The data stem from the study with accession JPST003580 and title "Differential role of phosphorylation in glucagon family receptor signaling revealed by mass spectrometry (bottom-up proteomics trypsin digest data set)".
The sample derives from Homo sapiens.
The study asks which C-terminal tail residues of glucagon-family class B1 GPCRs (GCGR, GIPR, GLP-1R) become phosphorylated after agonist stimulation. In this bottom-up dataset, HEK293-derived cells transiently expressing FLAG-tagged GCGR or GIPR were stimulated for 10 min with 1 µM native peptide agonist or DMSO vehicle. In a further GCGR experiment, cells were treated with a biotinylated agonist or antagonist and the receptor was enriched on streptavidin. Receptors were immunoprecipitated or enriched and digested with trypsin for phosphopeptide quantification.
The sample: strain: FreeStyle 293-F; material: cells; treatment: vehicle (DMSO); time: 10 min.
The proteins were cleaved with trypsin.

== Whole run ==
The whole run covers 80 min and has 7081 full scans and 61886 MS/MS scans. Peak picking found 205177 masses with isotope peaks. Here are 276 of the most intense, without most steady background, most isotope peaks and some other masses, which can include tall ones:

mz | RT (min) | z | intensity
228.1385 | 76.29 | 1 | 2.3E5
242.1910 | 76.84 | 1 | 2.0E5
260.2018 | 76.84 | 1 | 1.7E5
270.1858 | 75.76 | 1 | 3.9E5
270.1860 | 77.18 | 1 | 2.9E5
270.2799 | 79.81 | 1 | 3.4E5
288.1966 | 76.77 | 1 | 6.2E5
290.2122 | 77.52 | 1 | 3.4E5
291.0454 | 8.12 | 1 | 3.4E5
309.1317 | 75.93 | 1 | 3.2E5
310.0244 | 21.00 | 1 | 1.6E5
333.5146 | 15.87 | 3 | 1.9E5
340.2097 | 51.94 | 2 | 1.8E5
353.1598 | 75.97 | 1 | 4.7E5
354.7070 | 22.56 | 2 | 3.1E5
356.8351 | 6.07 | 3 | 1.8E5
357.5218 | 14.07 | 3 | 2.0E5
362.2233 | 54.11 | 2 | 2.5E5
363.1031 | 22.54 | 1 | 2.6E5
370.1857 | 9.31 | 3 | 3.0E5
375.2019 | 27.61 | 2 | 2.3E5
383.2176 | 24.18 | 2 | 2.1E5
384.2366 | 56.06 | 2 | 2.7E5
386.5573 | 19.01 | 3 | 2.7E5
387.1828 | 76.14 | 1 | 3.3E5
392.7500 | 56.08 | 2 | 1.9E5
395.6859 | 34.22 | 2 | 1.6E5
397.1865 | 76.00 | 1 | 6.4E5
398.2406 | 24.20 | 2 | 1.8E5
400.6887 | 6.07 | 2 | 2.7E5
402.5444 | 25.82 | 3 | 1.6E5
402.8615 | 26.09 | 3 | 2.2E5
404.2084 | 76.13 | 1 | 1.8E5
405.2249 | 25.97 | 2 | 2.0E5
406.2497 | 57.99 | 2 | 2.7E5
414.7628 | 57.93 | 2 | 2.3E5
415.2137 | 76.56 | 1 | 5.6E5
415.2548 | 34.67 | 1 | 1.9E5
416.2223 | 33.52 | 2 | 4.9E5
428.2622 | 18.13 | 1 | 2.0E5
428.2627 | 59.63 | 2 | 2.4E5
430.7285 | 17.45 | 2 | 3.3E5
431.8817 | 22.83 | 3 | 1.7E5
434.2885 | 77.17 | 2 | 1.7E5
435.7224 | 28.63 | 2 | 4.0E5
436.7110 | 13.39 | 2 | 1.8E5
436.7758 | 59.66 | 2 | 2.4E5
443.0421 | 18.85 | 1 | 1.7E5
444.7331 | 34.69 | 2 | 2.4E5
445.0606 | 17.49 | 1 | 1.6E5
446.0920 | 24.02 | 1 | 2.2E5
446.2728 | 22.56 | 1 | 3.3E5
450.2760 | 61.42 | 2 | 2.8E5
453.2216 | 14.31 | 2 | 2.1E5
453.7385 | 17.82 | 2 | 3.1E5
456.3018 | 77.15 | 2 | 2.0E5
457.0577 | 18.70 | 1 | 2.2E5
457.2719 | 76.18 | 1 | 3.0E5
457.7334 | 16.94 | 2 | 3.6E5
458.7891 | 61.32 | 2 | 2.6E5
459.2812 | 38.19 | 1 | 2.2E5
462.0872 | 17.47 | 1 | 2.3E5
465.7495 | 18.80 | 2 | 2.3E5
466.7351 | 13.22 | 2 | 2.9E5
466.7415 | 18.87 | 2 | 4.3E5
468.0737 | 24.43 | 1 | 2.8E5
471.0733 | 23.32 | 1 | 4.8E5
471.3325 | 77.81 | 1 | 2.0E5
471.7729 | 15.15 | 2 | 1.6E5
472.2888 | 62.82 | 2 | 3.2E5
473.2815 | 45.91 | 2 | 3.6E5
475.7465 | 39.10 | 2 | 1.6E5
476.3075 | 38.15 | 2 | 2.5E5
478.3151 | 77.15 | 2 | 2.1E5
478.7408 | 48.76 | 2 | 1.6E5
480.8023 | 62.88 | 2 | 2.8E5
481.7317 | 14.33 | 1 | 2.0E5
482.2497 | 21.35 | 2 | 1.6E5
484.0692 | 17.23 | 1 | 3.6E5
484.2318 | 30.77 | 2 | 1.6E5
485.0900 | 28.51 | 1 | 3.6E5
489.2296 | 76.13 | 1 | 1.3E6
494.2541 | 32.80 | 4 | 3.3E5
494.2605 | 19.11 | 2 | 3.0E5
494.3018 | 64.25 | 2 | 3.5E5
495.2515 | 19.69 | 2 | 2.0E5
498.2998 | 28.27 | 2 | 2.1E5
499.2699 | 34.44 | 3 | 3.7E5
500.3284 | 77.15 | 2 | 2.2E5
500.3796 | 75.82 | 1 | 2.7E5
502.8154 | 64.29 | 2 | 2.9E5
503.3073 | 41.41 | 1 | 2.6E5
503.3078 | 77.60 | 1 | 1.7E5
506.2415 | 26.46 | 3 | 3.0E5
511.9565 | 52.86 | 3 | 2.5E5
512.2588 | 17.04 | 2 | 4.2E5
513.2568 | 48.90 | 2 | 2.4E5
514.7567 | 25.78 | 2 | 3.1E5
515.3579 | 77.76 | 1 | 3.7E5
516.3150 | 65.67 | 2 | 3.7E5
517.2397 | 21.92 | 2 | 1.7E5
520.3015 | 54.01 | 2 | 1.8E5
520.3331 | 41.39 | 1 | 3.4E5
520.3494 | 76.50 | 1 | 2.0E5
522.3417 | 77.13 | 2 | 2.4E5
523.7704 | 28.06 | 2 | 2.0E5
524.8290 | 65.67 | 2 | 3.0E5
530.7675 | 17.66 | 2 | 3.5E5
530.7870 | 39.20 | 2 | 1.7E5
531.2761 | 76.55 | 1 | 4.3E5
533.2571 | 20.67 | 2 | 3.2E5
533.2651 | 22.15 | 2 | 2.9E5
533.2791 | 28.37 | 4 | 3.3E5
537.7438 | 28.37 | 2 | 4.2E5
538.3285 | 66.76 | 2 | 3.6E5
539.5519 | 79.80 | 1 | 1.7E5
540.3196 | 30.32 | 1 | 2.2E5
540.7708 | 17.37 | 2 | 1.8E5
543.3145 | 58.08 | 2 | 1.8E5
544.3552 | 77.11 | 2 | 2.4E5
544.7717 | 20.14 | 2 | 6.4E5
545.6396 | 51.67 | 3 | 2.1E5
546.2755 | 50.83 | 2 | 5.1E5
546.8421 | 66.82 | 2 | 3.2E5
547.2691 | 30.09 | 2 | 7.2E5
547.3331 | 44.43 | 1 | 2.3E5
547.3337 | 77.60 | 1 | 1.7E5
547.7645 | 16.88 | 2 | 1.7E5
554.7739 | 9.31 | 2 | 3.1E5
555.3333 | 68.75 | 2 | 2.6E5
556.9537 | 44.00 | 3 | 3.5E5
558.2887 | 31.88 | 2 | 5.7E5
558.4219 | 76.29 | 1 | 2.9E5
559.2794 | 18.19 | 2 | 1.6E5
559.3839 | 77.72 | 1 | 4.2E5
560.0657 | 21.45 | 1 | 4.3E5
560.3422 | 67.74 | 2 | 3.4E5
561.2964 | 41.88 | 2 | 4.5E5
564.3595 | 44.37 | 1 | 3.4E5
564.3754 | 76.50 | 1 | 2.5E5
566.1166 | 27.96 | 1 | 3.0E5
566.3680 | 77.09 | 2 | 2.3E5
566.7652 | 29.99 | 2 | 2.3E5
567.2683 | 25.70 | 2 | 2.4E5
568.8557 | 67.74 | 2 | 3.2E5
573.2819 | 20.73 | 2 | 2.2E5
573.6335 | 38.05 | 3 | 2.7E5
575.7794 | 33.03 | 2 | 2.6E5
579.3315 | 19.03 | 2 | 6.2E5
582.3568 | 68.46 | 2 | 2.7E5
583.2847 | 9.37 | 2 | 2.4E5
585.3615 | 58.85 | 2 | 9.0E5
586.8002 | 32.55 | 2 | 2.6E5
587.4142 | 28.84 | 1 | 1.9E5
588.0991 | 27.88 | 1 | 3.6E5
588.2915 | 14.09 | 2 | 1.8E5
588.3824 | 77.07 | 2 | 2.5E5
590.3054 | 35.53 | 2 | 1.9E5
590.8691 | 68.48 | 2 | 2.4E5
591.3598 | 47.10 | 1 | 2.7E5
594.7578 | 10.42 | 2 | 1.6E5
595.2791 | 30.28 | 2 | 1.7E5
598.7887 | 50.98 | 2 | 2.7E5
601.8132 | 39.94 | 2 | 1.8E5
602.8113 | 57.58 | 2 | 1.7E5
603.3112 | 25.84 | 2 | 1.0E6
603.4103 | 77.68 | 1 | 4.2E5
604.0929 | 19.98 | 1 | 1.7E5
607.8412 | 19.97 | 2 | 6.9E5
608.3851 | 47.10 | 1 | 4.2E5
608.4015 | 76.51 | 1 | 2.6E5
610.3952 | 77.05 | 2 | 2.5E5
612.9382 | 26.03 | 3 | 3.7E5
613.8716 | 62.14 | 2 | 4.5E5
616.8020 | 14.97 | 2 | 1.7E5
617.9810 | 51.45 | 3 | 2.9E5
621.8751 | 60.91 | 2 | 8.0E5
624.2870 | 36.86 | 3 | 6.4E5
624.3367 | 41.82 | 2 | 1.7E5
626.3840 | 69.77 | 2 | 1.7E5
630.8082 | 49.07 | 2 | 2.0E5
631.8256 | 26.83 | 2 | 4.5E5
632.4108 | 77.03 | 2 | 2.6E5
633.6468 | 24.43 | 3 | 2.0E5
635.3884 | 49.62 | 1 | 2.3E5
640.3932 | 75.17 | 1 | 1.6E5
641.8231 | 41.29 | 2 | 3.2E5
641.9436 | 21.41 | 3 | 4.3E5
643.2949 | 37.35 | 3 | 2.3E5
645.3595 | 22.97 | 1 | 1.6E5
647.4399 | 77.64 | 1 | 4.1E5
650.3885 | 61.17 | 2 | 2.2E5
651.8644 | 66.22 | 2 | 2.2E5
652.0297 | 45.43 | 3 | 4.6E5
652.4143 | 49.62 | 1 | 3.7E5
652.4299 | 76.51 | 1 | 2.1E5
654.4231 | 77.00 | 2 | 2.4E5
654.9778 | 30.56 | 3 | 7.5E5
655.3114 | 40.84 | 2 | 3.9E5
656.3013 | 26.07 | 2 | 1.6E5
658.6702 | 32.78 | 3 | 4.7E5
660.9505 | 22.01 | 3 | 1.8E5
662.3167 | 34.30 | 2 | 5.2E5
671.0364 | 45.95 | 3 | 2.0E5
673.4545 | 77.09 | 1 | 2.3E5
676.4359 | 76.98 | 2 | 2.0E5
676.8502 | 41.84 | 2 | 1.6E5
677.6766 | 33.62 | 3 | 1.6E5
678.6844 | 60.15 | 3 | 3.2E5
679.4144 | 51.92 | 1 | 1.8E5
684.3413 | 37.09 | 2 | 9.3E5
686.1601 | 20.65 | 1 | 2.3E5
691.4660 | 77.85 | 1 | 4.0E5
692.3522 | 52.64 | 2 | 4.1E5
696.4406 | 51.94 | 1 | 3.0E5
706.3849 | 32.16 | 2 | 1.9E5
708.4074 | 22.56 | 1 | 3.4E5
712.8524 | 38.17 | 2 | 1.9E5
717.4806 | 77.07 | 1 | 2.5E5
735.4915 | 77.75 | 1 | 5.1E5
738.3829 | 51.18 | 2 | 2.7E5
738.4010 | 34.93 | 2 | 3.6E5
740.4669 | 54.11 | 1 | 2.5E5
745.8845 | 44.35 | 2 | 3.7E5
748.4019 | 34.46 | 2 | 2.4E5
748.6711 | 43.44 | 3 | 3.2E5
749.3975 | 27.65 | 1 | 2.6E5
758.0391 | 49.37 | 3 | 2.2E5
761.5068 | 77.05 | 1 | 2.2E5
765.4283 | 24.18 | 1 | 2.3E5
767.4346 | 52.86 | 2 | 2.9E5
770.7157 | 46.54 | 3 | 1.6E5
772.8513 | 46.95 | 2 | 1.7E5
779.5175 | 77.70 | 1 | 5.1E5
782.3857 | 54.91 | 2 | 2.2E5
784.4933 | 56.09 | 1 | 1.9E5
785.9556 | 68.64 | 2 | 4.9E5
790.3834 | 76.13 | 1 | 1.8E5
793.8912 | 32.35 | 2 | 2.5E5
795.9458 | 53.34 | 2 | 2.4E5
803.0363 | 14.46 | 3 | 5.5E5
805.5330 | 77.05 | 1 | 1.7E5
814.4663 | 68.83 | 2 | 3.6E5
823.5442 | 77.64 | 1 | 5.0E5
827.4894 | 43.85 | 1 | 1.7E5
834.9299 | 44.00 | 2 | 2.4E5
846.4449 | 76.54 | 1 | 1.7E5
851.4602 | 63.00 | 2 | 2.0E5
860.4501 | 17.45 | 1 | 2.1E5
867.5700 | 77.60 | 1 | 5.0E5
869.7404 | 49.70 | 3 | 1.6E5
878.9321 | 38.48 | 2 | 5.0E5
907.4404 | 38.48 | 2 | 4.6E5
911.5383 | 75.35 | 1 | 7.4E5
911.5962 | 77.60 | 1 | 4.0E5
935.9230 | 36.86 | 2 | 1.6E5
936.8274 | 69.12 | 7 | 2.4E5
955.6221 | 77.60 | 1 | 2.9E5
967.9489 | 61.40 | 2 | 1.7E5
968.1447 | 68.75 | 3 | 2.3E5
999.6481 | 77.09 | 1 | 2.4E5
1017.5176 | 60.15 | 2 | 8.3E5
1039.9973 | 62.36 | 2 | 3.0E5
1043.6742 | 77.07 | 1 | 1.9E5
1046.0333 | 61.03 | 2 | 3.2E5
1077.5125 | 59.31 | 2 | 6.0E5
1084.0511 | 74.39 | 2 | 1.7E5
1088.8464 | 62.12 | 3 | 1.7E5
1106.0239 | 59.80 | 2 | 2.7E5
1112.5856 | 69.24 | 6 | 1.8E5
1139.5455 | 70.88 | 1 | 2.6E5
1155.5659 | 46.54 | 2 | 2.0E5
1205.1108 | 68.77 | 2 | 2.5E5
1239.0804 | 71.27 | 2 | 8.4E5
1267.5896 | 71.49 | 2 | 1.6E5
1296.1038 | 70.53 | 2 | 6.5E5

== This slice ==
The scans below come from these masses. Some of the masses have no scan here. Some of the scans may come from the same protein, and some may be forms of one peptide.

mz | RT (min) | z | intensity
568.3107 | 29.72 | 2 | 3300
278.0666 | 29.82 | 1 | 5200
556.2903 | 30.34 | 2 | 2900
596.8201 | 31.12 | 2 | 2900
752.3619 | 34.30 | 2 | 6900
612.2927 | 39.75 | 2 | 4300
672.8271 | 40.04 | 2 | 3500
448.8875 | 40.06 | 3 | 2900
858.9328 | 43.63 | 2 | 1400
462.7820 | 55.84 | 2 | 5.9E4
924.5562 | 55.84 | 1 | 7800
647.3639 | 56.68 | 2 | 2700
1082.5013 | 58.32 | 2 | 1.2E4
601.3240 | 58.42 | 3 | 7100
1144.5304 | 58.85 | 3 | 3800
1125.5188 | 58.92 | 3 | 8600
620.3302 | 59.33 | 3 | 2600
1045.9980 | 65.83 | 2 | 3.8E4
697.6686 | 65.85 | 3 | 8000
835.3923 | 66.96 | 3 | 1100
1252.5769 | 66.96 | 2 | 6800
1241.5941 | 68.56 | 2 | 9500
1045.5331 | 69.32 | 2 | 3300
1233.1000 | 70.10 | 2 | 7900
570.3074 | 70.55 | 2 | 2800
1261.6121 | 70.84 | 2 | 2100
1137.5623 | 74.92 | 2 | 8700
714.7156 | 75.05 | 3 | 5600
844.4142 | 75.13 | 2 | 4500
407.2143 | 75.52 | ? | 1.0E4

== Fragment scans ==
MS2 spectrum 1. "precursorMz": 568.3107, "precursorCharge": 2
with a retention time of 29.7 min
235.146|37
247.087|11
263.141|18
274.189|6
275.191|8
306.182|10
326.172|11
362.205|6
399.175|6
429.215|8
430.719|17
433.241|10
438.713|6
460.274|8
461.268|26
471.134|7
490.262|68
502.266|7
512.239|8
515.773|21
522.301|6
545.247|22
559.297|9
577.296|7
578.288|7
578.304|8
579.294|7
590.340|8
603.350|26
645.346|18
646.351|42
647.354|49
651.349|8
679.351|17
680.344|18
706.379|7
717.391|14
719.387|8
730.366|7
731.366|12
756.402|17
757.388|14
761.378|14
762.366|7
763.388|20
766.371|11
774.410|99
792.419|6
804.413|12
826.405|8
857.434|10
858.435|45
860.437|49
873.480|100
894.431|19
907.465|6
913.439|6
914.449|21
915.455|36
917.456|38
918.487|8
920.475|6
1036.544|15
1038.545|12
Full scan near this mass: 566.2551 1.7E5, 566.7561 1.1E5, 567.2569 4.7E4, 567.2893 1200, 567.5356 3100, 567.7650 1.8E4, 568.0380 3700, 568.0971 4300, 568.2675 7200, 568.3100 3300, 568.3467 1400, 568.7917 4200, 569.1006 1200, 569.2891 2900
What each peak is: 235.146 is a2+ | 263.141 is b2+ | 362.205 is b3+ | 433.241 is y5+ | 490.262 is y6+ | 559.297 is precursor-H2O++ | 603.350 is y7+ | 646.351 is b6+ | 717.391 is y8+ | 756.402 is y9-H2O+ | 757.388 is y9-NH3+ | 774.410 is y9+ | 873.480 is y10+ | 915.455 is b10-NH3+ | 1036.544 is y11+
Proposed peptides:
* VYVGNLGTGAGK (confidence 0.99)

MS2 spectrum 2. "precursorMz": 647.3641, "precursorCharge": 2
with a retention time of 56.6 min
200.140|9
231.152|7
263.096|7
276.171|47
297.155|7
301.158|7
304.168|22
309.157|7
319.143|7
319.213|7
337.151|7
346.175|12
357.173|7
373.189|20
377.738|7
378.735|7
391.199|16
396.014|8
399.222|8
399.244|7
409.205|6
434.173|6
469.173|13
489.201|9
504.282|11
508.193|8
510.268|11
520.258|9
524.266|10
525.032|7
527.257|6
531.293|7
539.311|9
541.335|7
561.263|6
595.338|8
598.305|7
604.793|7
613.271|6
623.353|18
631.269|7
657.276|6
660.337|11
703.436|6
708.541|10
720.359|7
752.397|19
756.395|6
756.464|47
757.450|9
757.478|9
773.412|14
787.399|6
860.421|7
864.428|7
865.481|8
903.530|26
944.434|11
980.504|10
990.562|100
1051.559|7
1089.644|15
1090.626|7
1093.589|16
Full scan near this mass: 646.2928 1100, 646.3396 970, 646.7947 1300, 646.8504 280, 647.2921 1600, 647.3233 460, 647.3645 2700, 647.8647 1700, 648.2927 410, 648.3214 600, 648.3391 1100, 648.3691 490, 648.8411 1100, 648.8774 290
What each peak is: 200.140 is y2-H2O+ | 276.171 is a2+ | 304.168 is b2+ | 346.175 is int(FPT) | 373.189 is b3-H2O+ | 378.735 is y7++ | 391.199 is b3+ | 520.258 is b4-H2O+ | 541.335 is y5-NH3+ | 756.464 is y7+ | 864.428 is b7+ | 903.530 is y8+ | 990.562 is y9+ | 1089.644 is y10+
Proposed peptides:
* [+57.0215]-FVSFPTQVLAK (confidence 0.85)

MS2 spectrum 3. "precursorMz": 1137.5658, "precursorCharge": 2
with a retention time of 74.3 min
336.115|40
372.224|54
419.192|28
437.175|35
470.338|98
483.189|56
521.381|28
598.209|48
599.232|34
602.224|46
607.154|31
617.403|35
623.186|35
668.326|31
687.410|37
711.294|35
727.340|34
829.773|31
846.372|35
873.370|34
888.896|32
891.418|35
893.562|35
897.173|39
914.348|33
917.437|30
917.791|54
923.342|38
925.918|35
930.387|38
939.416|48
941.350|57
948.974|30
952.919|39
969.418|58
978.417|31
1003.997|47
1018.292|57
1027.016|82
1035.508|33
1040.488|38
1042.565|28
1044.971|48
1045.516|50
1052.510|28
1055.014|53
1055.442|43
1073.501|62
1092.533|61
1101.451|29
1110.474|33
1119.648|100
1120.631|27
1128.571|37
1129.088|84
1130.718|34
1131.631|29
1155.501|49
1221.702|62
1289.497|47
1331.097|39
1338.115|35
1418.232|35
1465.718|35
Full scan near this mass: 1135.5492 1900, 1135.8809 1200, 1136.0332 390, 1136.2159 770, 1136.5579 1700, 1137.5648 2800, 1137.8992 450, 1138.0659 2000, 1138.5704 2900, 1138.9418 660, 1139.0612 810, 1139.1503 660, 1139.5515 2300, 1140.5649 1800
What each peak is: 470.338 is y4+ | 483.189 is b4+ | 598.209 is b5+ | 617.403 is y5+ | 893.562 is y7+ | 923.342 is b8-H2O+ | 941.350 is b8+ | 1027.016 is y17-NH3++ | 1035.508 is y17++ | 1055.014 is y18-H2O++ | 1119.648 is y9+ | 1128.571 is precursor-H2O++ | 1155.501 is b10+
Proposed peptides:
* FGYDDDLDLTPEYLFPLLK (confidence 0.90)

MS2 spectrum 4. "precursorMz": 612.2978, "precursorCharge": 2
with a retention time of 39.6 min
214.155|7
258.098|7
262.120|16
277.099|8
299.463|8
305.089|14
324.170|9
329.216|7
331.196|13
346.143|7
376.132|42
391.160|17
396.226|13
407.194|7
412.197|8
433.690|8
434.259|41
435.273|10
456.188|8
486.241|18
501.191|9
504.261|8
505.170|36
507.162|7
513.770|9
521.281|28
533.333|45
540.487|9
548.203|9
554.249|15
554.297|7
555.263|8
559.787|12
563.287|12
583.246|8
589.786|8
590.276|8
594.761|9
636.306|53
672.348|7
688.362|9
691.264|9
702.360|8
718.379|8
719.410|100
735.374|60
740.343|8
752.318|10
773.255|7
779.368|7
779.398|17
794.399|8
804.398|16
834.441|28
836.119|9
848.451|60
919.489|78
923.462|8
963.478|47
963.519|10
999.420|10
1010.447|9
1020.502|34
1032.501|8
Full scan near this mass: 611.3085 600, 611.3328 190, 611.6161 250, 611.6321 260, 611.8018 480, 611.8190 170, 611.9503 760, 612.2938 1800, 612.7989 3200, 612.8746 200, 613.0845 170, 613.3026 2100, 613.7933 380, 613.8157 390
What each peak is: 277.099 is a2+ | 305.089 is b2+ | 329.216 is y3-H2O+ | 376.132 is b3+ | 434.259 is y4+ | 505.170 is b4+ | 533.333 is y5+ | 691.264 is b5+ | 719.410 is y6+ | 848.451 is y7+ | 919.489 is y8+
Proposed peptides:
* [+57.0215]-SC[+57.0215]AEWVSLSK (confidence 0.90)

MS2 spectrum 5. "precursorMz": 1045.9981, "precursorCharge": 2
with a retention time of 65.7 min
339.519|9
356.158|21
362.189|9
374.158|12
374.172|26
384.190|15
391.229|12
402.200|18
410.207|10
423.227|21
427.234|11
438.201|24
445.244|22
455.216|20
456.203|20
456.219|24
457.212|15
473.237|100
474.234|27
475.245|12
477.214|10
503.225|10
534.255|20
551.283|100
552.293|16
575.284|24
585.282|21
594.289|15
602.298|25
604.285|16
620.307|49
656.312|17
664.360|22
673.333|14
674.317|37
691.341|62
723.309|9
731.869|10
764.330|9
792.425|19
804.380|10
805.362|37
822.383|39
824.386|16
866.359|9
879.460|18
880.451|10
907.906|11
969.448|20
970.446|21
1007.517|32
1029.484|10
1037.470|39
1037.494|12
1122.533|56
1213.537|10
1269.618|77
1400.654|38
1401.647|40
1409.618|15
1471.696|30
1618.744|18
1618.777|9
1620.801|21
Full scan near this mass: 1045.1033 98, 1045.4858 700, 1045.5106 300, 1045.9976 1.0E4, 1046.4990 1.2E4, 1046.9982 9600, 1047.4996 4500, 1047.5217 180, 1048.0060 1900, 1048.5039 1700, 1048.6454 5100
What each peak is: 356.158 is b4-H2O+ | 374.172 is b4+ | 402.200 is int(TSNV) | 423.227 is y3+ | 445.244 is a5+ | 456.203 is b5-NH3+ | 473.237 is b5+ | 534.255 is y4-NH3+ | 551.283 is y4+ | 602.298 is b6-H2O+ | 620.307 is b6+ | 664.360 is y5+ | 673.333 is b7-H2O+ | 674.317 is b7-NH3+ | 691.341 is b7+ | 792.425 is y6+ | 804.380 is b8-H2O+ | 805.362 is b8-NH3+ | 822.383 is b8+ | 879.460 is y7+ | 907.906 is y15-NH3++ | 969.448 is b9+ | 970.446 is b9+ isotope | 1007.517 is y8+ | 1037.494 is precursor-NH3++ | 1122.533 is y9+ | 1269.618 is y10+ | 1400.654 is y11+ | 1401.647 is y11+ isotope | 1409.618 is b13-H2O+ | 1471.696 is y12+ | 1618.744 is y13+
Proposed peptides:
* ATSNVFAMFDQSQIQEFK (confidence 0.99)

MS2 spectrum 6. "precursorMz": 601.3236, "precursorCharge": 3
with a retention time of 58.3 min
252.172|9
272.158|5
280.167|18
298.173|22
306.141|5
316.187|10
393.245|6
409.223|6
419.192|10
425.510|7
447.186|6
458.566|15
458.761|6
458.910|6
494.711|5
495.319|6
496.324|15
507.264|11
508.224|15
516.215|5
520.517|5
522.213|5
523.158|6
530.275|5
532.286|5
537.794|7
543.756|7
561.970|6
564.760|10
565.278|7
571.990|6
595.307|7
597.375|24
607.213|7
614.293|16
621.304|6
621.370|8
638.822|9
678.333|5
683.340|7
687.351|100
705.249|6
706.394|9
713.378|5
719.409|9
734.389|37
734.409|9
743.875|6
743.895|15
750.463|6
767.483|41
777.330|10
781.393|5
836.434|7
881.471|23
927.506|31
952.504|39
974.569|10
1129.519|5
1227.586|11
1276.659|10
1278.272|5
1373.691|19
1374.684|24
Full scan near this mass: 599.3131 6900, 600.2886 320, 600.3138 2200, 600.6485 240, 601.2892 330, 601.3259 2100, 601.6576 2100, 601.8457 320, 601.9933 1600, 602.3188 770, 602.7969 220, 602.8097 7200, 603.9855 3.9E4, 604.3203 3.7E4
What each peak is: 298.173 is b3-H2O+ | 316.187 is b3+ | 409.223 is int(GLTH) | 447.186 is int(PSDF) | 496.324 is y4+ | 537.794 is y9++ | 595.307 is y10++ | 597.375 is y5+ | 638.822 is y11++ | 687.351 is y12++ | 743.895 is y13++ | 750.463 is y7-NH3+ | 767.483 is y7+ | 836.434 is y15-NH3++ | 927.506 is y8+ | 1373.691 is y12+ | 1374.684 is y12+ isotope
Proposed peptides:
* LTTLPSDFC[+57.0215]GLTHLVK (confidence 0.99)

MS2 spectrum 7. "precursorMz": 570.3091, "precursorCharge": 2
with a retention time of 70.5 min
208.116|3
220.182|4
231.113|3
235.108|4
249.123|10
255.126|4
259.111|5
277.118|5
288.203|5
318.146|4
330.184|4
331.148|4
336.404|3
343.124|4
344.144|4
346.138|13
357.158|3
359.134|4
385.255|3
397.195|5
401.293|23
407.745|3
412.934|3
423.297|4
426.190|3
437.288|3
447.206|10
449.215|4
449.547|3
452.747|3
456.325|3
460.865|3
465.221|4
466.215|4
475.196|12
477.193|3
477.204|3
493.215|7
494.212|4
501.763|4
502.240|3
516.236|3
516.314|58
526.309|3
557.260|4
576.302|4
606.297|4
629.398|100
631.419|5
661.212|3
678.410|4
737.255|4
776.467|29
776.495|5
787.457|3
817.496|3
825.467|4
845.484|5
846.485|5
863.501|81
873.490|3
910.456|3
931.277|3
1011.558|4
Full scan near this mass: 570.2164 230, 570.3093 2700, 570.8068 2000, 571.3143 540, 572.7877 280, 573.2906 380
What each peak is: 235.108 is int(FS) | 249.123 is a2+ | 259.111 is b2-H2O+ | 277.118 is b2+ | 288.203 is y2+ | 346.138 is b3-H2O+ | 516.314 is y4+ | 606.297 is b5-H2O+ | 629.398 is y5+ | 776.467 is y6+ | 845.484 is y7-H2O+ | 846.485 is y7-H2O+ isotope | 863.501 is y7+
Proposed peptides:
* EFSFLDILR (confidence 0.99)

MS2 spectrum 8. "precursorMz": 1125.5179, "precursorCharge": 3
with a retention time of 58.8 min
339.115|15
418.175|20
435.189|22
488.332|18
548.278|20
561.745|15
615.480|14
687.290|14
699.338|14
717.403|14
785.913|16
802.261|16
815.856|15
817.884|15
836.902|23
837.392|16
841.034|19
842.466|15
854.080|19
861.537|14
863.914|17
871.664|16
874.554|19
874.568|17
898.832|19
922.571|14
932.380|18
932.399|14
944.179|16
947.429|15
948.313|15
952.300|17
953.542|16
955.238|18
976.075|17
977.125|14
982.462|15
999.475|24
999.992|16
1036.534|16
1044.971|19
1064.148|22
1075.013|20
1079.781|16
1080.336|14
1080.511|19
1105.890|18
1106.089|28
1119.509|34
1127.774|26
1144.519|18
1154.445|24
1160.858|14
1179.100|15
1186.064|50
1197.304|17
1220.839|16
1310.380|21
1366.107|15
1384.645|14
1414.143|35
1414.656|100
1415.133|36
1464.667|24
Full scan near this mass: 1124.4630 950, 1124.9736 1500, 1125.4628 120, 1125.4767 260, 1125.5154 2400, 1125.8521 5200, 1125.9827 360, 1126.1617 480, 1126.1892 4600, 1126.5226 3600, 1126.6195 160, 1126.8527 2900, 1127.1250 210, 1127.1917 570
What each peak is: 548.278 is b5+ | 836.902 is y15++ | 1064.148 is y28+++ | 1080.511 is y19++ | 1119.509 is precursor-H2O+++ | 1144.519 is y11-NH3+ | 1186.064 is y21++ | 1414.143 is y25++ | 1414.656 is y25++ isotope | 1415.133 is b25++ | 1464.667 is y26++
Proposed peptides:
* AIFDTPDEDPNYNPLPEERPGGFAWGEGQR (confidence 0.60)

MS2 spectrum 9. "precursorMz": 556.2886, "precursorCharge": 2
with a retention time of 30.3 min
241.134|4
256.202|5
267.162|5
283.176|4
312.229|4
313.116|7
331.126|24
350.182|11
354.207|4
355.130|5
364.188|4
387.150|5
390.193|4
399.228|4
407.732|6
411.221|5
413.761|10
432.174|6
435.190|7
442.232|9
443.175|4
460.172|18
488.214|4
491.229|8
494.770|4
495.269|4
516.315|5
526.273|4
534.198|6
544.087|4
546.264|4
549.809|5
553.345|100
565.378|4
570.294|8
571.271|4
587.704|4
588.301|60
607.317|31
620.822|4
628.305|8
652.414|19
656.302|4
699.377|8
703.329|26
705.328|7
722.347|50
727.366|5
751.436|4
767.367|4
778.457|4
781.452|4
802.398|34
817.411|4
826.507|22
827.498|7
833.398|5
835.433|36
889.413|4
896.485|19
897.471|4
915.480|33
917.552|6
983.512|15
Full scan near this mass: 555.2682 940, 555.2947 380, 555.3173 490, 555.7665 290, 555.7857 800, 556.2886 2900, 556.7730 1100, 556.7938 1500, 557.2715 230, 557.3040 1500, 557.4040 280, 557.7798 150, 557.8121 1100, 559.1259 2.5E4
What each peak is: 313.116 is b3-H2O+ | 331.126 is b3+ | 432.174 is a4+ | 460.172 is b4+ | 553.345 is y5+ | 652.414 is y6+ | 656.302 is b6+ | 781.452 is y7+ | 896.485 is y8+ | 983.512 is y9+
Proposed peptides:
* [+57.0215]-ASDEVPLAPR (confidence 0.85)

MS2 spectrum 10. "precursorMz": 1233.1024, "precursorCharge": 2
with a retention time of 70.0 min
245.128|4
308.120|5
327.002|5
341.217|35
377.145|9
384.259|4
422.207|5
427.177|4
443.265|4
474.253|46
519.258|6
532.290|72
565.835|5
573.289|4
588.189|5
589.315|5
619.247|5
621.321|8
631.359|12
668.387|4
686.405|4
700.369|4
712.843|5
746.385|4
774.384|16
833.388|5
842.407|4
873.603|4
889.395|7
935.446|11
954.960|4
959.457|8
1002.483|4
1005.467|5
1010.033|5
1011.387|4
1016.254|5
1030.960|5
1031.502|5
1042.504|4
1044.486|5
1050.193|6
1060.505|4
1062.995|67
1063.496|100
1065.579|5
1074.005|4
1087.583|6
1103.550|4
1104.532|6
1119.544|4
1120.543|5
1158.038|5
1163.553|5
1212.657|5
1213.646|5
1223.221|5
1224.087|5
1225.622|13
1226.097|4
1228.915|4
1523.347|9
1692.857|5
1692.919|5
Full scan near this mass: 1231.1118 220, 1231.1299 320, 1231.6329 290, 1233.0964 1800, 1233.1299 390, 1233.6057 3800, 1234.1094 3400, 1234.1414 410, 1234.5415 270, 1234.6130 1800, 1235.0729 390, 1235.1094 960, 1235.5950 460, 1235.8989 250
What each peak is: 341.217 is b3+ | 474.253 is y4+ | 621.321 is y5+ | 700.369 is b6+ | 935.446 is y8+ | 959.457 is b8+ | 1005.467 is y17-H2O++ | 1031.502 is y9-NH3+ | 1042.504 is b9-H2O+ | 1060.505 is b9+ | 1062.995 is y18++ | 1063.496 is y18++ isotope | 1119.544 is y19++ | 1163.553 is y10+ | 1224.087 is precursor-H2O++
Proposed peptides:
* NLIPFDQMTIEDLNEAFPETK (confidence 0.90)

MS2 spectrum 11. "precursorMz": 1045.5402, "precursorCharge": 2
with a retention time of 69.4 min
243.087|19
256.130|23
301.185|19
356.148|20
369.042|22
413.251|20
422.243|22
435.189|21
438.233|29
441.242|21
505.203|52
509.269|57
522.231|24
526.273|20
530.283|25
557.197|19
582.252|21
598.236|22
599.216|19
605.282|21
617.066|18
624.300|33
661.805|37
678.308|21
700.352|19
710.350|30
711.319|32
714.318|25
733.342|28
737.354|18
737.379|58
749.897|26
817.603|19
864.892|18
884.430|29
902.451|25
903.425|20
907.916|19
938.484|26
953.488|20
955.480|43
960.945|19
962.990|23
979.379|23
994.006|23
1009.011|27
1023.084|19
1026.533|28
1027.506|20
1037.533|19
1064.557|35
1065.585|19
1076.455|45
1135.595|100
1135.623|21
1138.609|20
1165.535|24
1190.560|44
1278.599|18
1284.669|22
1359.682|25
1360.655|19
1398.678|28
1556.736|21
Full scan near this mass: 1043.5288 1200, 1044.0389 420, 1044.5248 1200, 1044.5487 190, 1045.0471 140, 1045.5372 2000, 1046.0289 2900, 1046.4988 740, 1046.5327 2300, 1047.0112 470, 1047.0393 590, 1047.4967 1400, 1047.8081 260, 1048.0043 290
What each peak is: 438.233 is y3+ | 509.269 is y4+ | 598.236 is b5-NH3+ | 624.300 is y5+ | 711.319 is b6-NH3+ | 737.379 is y6+ | 1064.557 is y9+ | 1135.595 is y10+
Proposed peptides:
* ELEENLNIAIDVIDAYQK (confidence 0.90)

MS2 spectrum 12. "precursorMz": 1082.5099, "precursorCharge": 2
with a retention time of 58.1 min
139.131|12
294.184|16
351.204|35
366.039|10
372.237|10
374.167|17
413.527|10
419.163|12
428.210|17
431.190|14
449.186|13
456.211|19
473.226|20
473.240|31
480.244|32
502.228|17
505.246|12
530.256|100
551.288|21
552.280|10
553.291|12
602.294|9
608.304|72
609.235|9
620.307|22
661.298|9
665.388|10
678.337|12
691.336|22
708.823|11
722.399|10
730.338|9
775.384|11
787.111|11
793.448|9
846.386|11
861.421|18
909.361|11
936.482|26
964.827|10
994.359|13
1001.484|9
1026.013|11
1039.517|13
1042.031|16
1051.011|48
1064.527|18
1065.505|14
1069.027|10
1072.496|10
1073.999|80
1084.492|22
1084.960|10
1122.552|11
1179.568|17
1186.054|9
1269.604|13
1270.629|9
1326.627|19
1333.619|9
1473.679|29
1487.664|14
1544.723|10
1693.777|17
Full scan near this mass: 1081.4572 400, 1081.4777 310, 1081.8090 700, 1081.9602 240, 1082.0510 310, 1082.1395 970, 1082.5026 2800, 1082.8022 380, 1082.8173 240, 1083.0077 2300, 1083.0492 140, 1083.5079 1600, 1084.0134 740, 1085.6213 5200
Compared with scan 5, the neutral mass is about 73.02 Da heavier. Recurring here: that scan's b4+, b5+, b6+ and b7+. Shifted by that mass: that scan's y11+ to 1473.679, y12+ to 1544.723.
What each peak is: 294.184 is y2+ | 374.167 is b4+ | 456.211 is b5-NH3+ | 473.240 is b5+ | 480.244 is y3+ | 602.294 is b6-H2O+ | 608.304 is y4+ | 620.307 is b6+ | 691.336 is b7+ | 846.386 is y13++ | 936.482 is y7+ | 1064.527 is y8+ | 1073.999 is precursor-NH3++ | 1179.568 is y9+ | 1326.627 is y10+ | 1473.679 is y11+ | 1544.723 is y12+
Proposed peptides:
* ATSNVFAM[+15.9949]FDQSQIQE[+57.0215]FK (confidence 0.70)

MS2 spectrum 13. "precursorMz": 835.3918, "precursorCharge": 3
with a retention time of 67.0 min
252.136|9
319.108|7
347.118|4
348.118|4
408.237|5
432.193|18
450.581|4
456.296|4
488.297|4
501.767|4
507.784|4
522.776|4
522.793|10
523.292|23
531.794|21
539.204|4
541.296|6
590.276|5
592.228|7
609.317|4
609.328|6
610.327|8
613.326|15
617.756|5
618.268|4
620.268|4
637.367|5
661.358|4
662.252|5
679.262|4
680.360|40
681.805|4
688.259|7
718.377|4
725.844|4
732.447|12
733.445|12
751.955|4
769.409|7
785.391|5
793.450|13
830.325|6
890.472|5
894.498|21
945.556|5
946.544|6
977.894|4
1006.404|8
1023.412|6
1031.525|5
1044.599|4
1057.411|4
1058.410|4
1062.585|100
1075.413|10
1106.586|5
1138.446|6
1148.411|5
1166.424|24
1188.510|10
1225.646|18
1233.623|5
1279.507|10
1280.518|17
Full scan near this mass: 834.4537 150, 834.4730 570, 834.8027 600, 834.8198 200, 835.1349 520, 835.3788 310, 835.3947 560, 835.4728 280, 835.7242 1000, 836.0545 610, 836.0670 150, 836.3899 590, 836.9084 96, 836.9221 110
What each peak is: 319.108 is b3+ | 432.193 is b4+ | 522.793 is y10-H2O++ | 523.292 is y10-NH3++ | 531.794 is y10++ | 541.296 is int(PATIAS) | 590.276 is a5+ | 609.328 is y5+ | 613.326 is y11++ | 618.268 is b5+ | 661.358 is y12-NH3++ | 680.360 is y6+ | 793.450 is y7+ | 894.498 is y8+ | 1006.404 is b9+ | 1062.585 is y10+ | 1148.411 is b10-H2O+ | 1166.424 is b10+ | 1225.646 is y11+ | 1279.507 is b11+
Proposed peptides:
* C[+57.0215]SAIWSEDGC[+57.0215]IYPATIASIDFK (confidence 0.99)

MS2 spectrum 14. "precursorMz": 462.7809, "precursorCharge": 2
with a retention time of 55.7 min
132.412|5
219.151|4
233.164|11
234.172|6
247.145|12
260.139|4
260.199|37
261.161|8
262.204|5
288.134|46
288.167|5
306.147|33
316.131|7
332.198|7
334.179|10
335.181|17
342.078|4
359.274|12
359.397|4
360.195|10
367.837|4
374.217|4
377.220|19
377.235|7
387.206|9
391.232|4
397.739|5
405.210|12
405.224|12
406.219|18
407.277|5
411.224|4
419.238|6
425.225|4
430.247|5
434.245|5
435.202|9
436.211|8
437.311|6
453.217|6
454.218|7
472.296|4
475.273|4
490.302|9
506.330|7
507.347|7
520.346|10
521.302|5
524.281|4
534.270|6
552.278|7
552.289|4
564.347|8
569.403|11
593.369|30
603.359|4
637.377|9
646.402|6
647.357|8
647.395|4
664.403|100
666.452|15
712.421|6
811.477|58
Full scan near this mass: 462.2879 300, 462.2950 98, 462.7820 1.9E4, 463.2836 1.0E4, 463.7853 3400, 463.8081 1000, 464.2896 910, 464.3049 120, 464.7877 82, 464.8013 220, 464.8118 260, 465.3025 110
What each peak is: 260.199 is y2+ | 377.220 is a3+ | 387.206 is b3-H2O+ | 405.210 is b3+ | 520.346 is y4+ | 534.270 is b4-H2O+ | 552.278 is b4+ | 647.357 is b5-H2O+
Proposed peptides:
* EFKFILK (confidence 0.85)

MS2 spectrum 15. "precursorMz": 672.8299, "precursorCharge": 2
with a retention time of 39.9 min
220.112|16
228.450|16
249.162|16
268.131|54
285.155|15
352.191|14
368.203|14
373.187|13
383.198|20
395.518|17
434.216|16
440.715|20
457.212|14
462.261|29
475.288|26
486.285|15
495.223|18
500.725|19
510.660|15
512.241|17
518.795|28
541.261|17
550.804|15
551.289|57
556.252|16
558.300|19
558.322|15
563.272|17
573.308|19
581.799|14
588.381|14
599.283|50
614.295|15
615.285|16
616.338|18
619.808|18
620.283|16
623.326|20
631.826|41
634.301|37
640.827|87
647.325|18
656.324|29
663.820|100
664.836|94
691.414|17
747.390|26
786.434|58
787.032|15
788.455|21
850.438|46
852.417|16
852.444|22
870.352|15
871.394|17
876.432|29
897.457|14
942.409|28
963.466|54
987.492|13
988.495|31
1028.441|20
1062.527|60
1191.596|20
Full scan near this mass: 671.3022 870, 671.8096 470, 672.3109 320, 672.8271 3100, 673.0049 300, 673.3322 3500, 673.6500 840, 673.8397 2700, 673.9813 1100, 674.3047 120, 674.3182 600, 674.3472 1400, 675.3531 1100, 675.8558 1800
What each peak is: 368.203 is y7++ | 475.288 is y5+ | 495.223 is b4+ | 588.381 is y6+ | 640.827 is precursor-CH4SO++ | 663.820 is precursor-H2O++ | 786.434 is y8-CH4SO+ | 850.438 is y8+ | 870.352 is b7+ | 987.492 is y9+ | 1028.441 is b9+
Proposed peptides:
* EDLHDM[+15.9949]LASLGK (confidence 0.99)

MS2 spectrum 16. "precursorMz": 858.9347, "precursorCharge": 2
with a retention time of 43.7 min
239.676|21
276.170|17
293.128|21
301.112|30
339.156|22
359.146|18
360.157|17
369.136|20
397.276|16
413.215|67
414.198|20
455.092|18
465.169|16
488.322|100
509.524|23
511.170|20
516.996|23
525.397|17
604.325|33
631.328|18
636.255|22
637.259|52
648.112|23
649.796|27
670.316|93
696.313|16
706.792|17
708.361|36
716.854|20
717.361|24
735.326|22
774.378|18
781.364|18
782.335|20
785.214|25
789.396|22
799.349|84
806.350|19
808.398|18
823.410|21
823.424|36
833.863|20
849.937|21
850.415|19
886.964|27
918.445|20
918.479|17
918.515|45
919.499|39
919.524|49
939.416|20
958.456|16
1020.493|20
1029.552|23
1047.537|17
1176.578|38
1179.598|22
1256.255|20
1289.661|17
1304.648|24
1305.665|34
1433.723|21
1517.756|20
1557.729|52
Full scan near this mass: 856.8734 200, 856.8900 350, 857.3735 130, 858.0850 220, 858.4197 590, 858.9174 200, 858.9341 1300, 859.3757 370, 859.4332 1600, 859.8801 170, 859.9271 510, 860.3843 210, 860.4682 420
What each peak is: 276.170 is y2+ | 413.215 is b3+ | 488.322 is y4+ | 670.316 is b5+ | 716.854 is y12++ | 717.361 is y12++ isotope | 782.335 is b6-NH3+ | 799.349 is b6+ | 849.937 is precursor-H2O++ | 850.415 is precursor-NH3++ | 918.515 is y8+ | 919.524 is y8+ isotope | 1029.552 is y9-H2O+ | 1047.537 is y9+ | 1176.578 is y10+ | 1304.648 is y11+
Proposed peptides:
* [+57.0215]-INQQEEPGFEVITR (confidence 0.70)

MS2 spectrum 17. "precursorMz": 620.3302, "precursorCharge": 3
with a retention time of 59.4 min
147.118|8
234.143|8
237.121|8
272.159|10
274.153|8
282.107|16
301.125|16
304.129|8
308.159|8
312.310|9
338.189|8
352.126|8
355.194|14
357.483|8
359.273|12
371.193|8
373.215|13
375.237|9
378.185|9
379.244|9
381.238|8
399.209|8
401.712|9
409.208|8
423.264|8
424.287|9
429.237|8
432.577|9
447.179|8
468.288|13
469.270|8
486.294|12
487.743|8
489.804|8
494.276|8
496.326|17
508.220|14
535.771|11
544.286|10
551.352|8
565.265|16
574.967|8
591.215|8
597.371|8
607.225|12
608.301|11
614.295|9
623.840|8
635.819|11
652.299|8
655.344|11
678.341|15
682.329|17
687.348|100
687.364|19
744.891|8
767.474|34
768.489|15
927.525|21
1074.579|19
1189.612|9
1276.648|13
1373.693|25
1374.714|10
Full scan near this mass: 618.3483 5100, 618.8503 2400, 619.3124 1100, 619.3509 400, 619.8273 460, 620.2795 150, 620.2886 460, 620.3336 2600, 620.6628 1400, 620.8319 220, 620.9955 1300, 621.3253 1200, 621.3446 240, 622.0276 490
Against scan 6, the neutral mass is about 57.02 Da heavier. The peaks in common include scan 6's y4+, y5+, y7+, y8+, y12+ and y12++. Shifted by that mass: that scan's b3+ to 373.215.
What each peak is: 272.159 is b2+ | 355.194 is b3-H2O+ | 373.215 is b3+ | 375.237 is y7-H2O++ | 468.288 is b4-H2O+ | 486.294 is b4+ | 496.326 is y4+ | 597.371 is y5+ | 678.341 is y12-H2O++ | 687.348 is y12++ | 767.474 is y7+ | 927.525 is y8+ | 1074.579 is y9+ | 1189.612 is y10+ | 1276.648 is y11+ | 1373.693 is y12+
Proposed peptides:
* [+57.0215]-LTTLPSDFC[+57.0215]GLTHLVK (confidence 0.70)

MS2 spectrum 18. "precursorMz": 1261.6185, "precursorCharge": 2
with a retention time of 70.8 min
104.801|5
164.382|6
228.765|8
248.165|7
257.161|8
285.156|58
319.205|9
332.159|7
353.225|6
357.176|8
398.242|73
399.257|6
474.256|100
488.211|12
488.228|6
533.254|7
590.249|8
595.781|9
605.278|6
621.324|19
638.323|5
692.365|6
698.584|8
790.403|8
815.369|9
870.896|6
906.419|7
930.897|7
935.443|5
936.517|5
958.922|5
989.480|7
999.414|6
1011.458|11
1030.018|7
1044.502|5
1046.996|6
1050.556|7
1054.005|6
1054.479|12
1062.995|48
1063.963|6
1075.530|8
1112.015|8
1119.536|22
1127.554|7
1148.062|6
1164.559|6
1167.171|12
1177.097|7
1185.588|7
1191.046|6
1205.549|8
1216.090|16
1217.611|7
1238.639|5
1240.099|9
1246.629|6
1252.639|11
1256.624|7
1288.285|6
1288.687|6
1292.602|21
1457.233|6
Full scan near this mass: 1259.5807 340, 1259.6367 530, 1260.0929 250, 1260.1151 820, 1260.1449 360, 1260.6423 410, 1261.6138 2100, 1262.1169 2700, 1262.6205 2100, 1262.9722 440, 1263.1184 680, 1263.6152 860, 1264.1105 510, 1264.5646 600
What each peak is: 257.161 is a2+ | 285.156 is b2+ | 357.176 is int(LNE) | 398.242 is b3+ | 474.256 is y4+ | 621.324 is y5+ | 692.365 is y6+ | 935.443 is y8+ | 1054.479 is y18-NH3++ | 1062.995 is y18++ | 1119.536 is y19++ | 1292.602 is y11+
Proposed peptides:
* [+57.0215]-NLIPFDQMTIEDLNEAFPETK (confidence 0.35)

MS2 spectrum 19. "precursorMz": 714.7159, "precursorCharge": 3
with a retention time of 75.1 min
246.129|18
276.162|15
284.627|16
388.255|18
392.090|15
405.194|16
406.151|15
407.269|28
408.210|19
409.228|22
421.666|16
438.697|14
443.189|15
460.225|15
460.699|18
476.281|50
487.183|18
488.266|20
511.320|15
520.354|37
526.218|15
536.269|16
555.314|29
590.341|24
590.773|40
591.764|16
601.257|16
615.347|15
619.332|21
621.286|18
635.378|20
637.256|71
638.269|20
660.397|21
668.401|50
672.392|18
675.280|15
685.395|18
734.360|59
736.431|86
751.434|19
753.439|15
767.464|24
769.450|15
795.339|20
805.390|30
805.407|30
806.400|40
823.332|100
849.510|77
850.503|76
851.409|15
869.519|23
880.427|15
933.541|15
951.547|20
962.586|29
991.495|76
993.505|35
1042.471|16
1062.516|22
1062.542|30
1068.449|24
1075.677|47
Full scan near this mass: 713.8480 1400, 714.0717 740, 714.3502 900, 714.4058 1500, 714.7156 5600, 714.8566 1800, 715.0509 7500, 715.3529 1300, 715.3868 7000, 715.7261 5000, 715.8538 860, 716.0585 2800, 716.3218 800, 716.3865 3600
What each peak is: 407.269 is y3+ | 460.699 is b7++ | 520.354 is y4+ | 590.773 is b9++ | 635.378 is y5+ | 637.256 is b5+ | 660.397 is y11++ | 736.431 is y6+ | 753.439 is y12++ | 795.339 is a6+ | 823.332 is b6+ | 849.510 is y7+ | 962.586 is y8+ | 1075.677 is y9+
Proposed peptides:
* [+57.0215]-HPESEWPFLIITDLFLK (confidence 0.35)
* H[+57.0215]PESEWPFLIITDLFLK (confidence 0.20)
* HPESE[+57.0215]WPFLIITDLFLK (confidence 0.05)
* HPE[+57.0215]SEWPFLIITDLFLK (confidence 0.05)
The doubt is over which residue is modified.

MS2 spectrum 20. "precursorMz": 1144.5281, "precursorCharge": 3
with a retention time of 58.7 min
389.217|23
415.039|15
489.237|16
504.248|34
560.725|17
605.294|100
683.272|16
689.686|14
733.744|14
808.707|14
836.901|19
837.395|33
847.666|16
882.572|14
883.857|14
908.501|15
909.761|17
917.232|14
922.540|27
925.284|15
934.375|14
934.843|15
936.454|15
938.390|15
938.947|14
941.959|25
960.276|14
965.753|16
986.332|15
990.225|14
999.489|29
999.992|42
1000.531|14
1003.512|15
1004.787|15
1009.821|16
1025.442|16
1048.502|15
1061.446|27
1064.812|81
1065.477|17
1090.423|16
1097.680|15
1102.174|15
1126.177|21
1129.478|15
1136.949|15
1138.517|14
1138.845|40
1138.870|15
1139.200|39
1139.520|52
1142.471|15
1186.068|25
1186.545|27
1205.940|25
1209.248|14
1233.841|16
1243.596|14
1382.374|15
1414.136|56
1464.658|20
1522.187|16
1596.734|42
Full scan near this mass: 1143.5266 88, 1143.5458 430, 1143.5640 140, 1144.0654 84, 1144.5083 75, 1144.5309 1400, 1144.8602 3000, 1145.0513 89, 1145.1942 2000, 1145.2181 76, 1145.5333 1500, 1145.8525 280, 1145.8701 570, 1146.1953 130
What each peak is: 389.217 is b3+ | 489.237 is y4+ | 504.248 is b4+ | 605.294 is b5+ | 836.901 is y15++ | 837.395 is y15++ isotope | 941.959 is y17++ | 1061.446 is b9+ | 1138.517 is precursor-H2O+++ | 1138.845 is precursor-NH3+++ | 1186.068 is y21++ | 1243.596 is y22++ | 1414.136 is y25++ | 1464.658 is y26++ | 1522.187 is y27++
Proposed peptides:
* [+57.0215]-AIFDTPDEDPNYNPLPEERPGGFAWGEGQR (confidence 0.35)

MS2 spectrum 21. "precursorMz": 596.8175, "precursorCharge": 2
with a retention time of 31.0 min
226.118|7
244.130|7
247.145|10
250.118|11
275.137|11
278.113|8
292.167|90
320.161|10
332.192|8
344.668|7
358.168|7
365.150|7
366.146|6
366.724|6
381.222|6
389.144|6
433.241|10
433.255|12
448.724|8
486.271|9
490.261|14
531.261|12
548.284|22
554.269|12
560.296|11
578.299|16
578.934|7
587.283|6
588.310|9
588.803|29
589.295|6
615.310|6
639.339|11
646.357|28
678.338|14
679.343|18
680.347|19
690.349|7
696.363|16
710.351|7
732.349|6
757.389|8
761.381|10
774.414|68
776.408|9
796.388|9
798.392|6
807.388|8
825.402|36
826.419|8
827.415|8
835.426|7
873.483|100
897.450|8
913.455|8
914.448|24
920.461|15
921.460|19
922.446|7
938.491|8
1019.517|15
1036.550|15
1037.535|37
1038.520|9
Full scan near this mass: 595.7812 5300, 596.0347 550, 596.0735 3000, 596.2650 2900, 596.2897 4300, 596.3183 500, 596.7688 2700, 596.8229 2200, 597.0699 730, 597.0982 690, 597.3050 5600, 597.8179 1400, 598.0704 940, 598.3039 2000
Relative to scan 1, this peptide measures about 57.01 Da heavier. Recurring here: that scan's y5+, y6+, y9+, y10+ and y11+. Shifted by that mass: scan 1's b2+ to 320.161.
What each peak is: 292.167 is a2+ | 320.161 is b2+ | 332.192 is y4+ | 433.241 is y5+ | 490.261 is y6+ | 588.310 is precursor-NH3++ | 757.389 is y9-NH3+ | 774.414 is y9+ | 873.483 is y10+ | 1019.517 is y11-NH3+ | 1036.550 is y11+
Proposed peptides:
* [+57.0215]-VYVGNLGTGAGK (confidence 0.85)

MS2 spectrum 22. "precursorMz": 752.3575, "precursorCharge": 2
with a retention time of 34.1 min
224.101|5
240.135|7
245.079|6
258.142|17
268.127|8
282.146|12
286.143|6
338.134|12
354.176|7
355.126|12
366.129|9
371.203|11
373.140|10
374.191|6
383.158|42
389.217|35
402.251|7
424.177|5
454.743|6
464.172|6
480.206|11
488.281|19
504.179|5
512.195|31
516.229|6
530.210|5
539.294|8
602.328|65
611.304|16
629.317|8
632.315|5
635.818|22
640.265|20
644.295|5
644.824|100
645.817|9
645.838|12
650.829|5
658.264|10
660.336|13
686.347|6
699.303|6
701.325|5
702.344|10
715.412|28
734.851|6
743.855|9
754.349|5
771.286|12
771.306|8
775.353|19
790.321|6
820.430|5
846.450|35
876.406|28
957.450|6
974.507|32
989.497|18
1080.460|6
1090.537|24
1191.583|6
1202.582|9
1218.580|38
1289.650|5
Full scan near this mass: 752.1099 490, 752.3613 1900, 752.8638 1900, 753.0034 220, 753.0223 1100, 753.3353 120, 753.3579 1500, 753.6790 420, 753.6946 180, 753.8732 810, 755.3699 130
What each peak is: 245.079 is int(DE) | 258.142 is a2+ | 268.127 is b2-H2O+ | 286.143 is b2+ | 371.203 is y3-H2O+ | 383.158 is b3-H2O+ | 389.217 is y3+ | 488.281 is y4+ | 504.179 is int(DEQM) | 512.195 is b4-H2O+ | 530.210 is b4+ | 602.328 is y5+ | 640.265 is b5-H2O+ | 658.264 is b5+ | 715.412 is y6+ | 743.855 is precursor-NH3++ | 771.306 is b6-H2O+ | 846.450 is y7+ | 974.507 is y8+ | 1218.580 is y10+
Proposed peptides:
* [+57.0215]-EVDEQMLNVQNK (confidence 0.30)
* E[+57.0215]VDEQMLNVQNK (confidence 0.25)
The doubt is over which residue is modified.

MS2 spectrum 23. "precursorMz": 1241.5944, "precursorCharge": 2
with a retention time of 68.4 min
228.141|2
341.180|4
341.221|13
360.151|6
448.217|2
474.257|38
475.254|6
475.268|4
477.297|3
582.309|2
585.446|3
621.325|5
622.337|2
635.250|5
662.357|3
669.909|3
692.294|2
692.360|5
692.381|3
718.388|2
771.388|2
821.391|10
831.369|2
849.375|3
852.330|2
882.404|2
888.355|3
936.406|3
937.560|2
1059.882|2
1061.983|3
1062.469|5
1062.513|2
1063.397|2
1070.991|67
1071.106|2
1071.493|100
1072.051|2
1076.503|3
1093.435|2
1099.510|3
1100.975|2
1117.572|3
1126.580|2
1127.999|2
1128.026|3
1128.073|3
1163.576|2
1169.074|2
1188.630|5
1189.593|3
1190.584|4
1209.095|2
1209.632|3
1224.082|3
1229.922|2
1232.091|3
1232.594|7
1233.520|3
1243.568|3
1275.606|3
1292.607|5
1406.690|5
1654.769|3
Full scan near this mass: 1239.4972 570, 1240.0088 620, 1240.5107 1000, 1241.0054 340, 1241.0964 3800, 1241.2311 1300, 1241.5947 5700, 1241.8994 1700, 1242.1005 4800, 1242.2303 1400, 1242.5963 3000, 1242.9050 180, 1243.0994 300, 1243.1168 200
What each peak is: 341.221 is b3+ | 474.257 is y4+ | 621.325 is y5+ | 635.250 is int(PFDQM[+15.9949]) | 692.360 is y6+ | 821.391 is y7+ | 882.404 is y15-H2O++ | 1061.983 is y18-H2O++ | 1062.469 is y18-NH3++ | 1070.991 is y18++ | 1071.493 is y18++ isotope | 1076.503 is b9+ | 1163.576 is y10+ | 1189.593 is b10+ | 1209.095 is precursor-CH4SO++ | 1232.091 is precursor-H2O++ | 1232.594 is precursor-NH3++ | 1292.607 is y11+
Proposed peptides:
* NLIPFDQM[+15.9949]TIEDLNEAFPETK at M+1 (confidence 0.25)
* NLIPFDQM[+15.9949]TIEDLN[+0.9840]EAFPETK (confidence 0.20)
* NLIPFDQ[+0.9840]M[+15.9949]TIEDLNEAFPETK (confidence 0.05)

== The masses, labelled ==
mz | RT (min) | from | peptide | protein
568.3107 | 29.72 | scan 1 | VYVGNLGTGAGK | SRSF7
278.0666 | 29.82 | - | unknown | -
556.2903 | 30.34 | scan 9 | [+57.0215]-ASDEVPLAPR | SLC35B2
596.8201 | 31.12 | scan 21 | [+57.0215]-VYVGNLGTGAGK | SRSF7
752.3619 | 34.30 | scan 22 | [+57.0215]-EVDEQMLNVQNK (only a guess) | TUBB (or a close relative), if the peptide is right
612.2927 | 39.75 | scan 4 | [+57.0215]-SC[+57.0215]AEWVSLSK | ATP5PD
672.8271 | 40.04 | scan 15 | EDLHDM[+15.9949]LASLGK | MYL12A (or a close relative)
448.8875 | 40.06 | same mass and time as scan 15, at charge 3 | EDLHDM[+15.9949]LASLGK | MYL12A (or a close relative)
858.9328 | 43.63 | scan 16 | [+57.0215]-INQQEEPGFEVITR (uncertain) | TBC1D15, if the peptide is right
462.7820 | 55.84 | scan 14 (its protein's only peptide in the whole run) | EFKFILK | TCAF2 (rests on one peptide)
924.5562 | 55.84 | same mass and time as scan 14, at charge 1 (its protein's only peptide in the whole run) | EFKFILK | TCAF2 (rests on one peptide)
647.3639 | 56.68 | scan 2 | [+57.0215]-FVSFPTQVLAK | SLC35B2
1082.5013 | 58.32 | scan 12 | ATSNVFAM[+15.9949]FDQSQIQE[+57.0215]FK (uncertain) | MYL12A (or a close relative), if the peptide is right
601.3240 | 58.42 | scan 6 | LTTLPSDFC[+57.0215]GLTHLVK | LRRC59
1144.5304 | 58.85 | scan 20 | [+57.0215]-AIFDTPDEDPNYNPLPEERPGGFAWGEGQR (only a guess) | DERL2, if the peptide is right
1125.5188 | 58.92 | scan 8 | AIFDTPDEDPNYNPLPEERPGGFAWGEGQR (uncertain) | DERL2, if the peptide is right
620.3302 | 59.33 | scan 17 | [+57.0215]-LTTLPSDFC[+57.0215]GLTHLVK (uncertain) | LRRC59, if the peptide is right
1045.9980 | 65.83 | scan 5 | ATSNVFAMFDQSQIQEFK | MYL12A (or a close relative)
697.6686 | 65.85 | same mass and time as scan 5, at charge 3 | ATSNVFAMFDQSQIQEFK | MYL12A (or a close relative)
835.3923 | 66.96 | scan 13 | C[+57.0215]SAIWSEDGC[+57.0215]IYPATIASIDFK | SMN1
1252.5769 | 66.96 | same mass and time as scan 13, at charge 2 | C[+57.0215]SAIWSEDGC[+57.0215]IYPATIASIDFK | SMN1
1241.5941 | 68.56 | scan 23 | NLIPFDQM[+15.9949]TIEDLNEAFPETK at M+1 (only a guess) | ATP5PD, if the peptide is right
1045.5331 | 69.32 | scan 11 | ELEENLNIAIDVIDAYQK | ATXN10
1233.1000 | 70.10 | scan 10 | NLIPFDQMTIEDLNEAFPETK | ATP5PD
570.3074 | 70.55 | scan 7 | EFSFLDILR | TBC1D15
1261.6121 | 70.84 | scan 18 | [+57.0215]-NLIPFDQMTIEDLNEAFPETK (only a guess) | ATP5PD, if the peptide is right
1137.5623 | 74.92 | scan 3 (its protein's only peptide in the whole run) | FGYDDDLDLTPEYLFPLLK | RHOT1 (rests on one peptide)
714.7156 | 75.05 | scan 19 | [+57.0215]-HPESEWPFLIITDLFLK (only a guess) | ATXN10, if the peptide is right
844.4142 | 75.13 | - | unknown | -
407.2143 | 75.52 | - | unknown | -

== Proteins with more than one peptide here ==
- Scans 2 and 9: 2 peptides of Adenosine 3'-phospho 5'-phosphosulfate transporter 1 (SLC35B2, Q8TB61). These scans cover residues 88-97 and 206-216 of its 432 residues.
- Scans 4 and 10: 2 peptides of ATP synthase peripheral stalk subunit d, mitochondrial (ATP5PD, O75947). These scans cover residues 100-109 and 124-144 of its 161 residues. Scans 18 and 23 may belong here too.
- Scans 5 and 15: 2 peptides of Myosin regulatory light chain 12A (MYL12A, P19105). These scans cover residues 17-34 and 51-62 of its 171 residues. Each could also come from a close relative. Scan 12 may belong here too.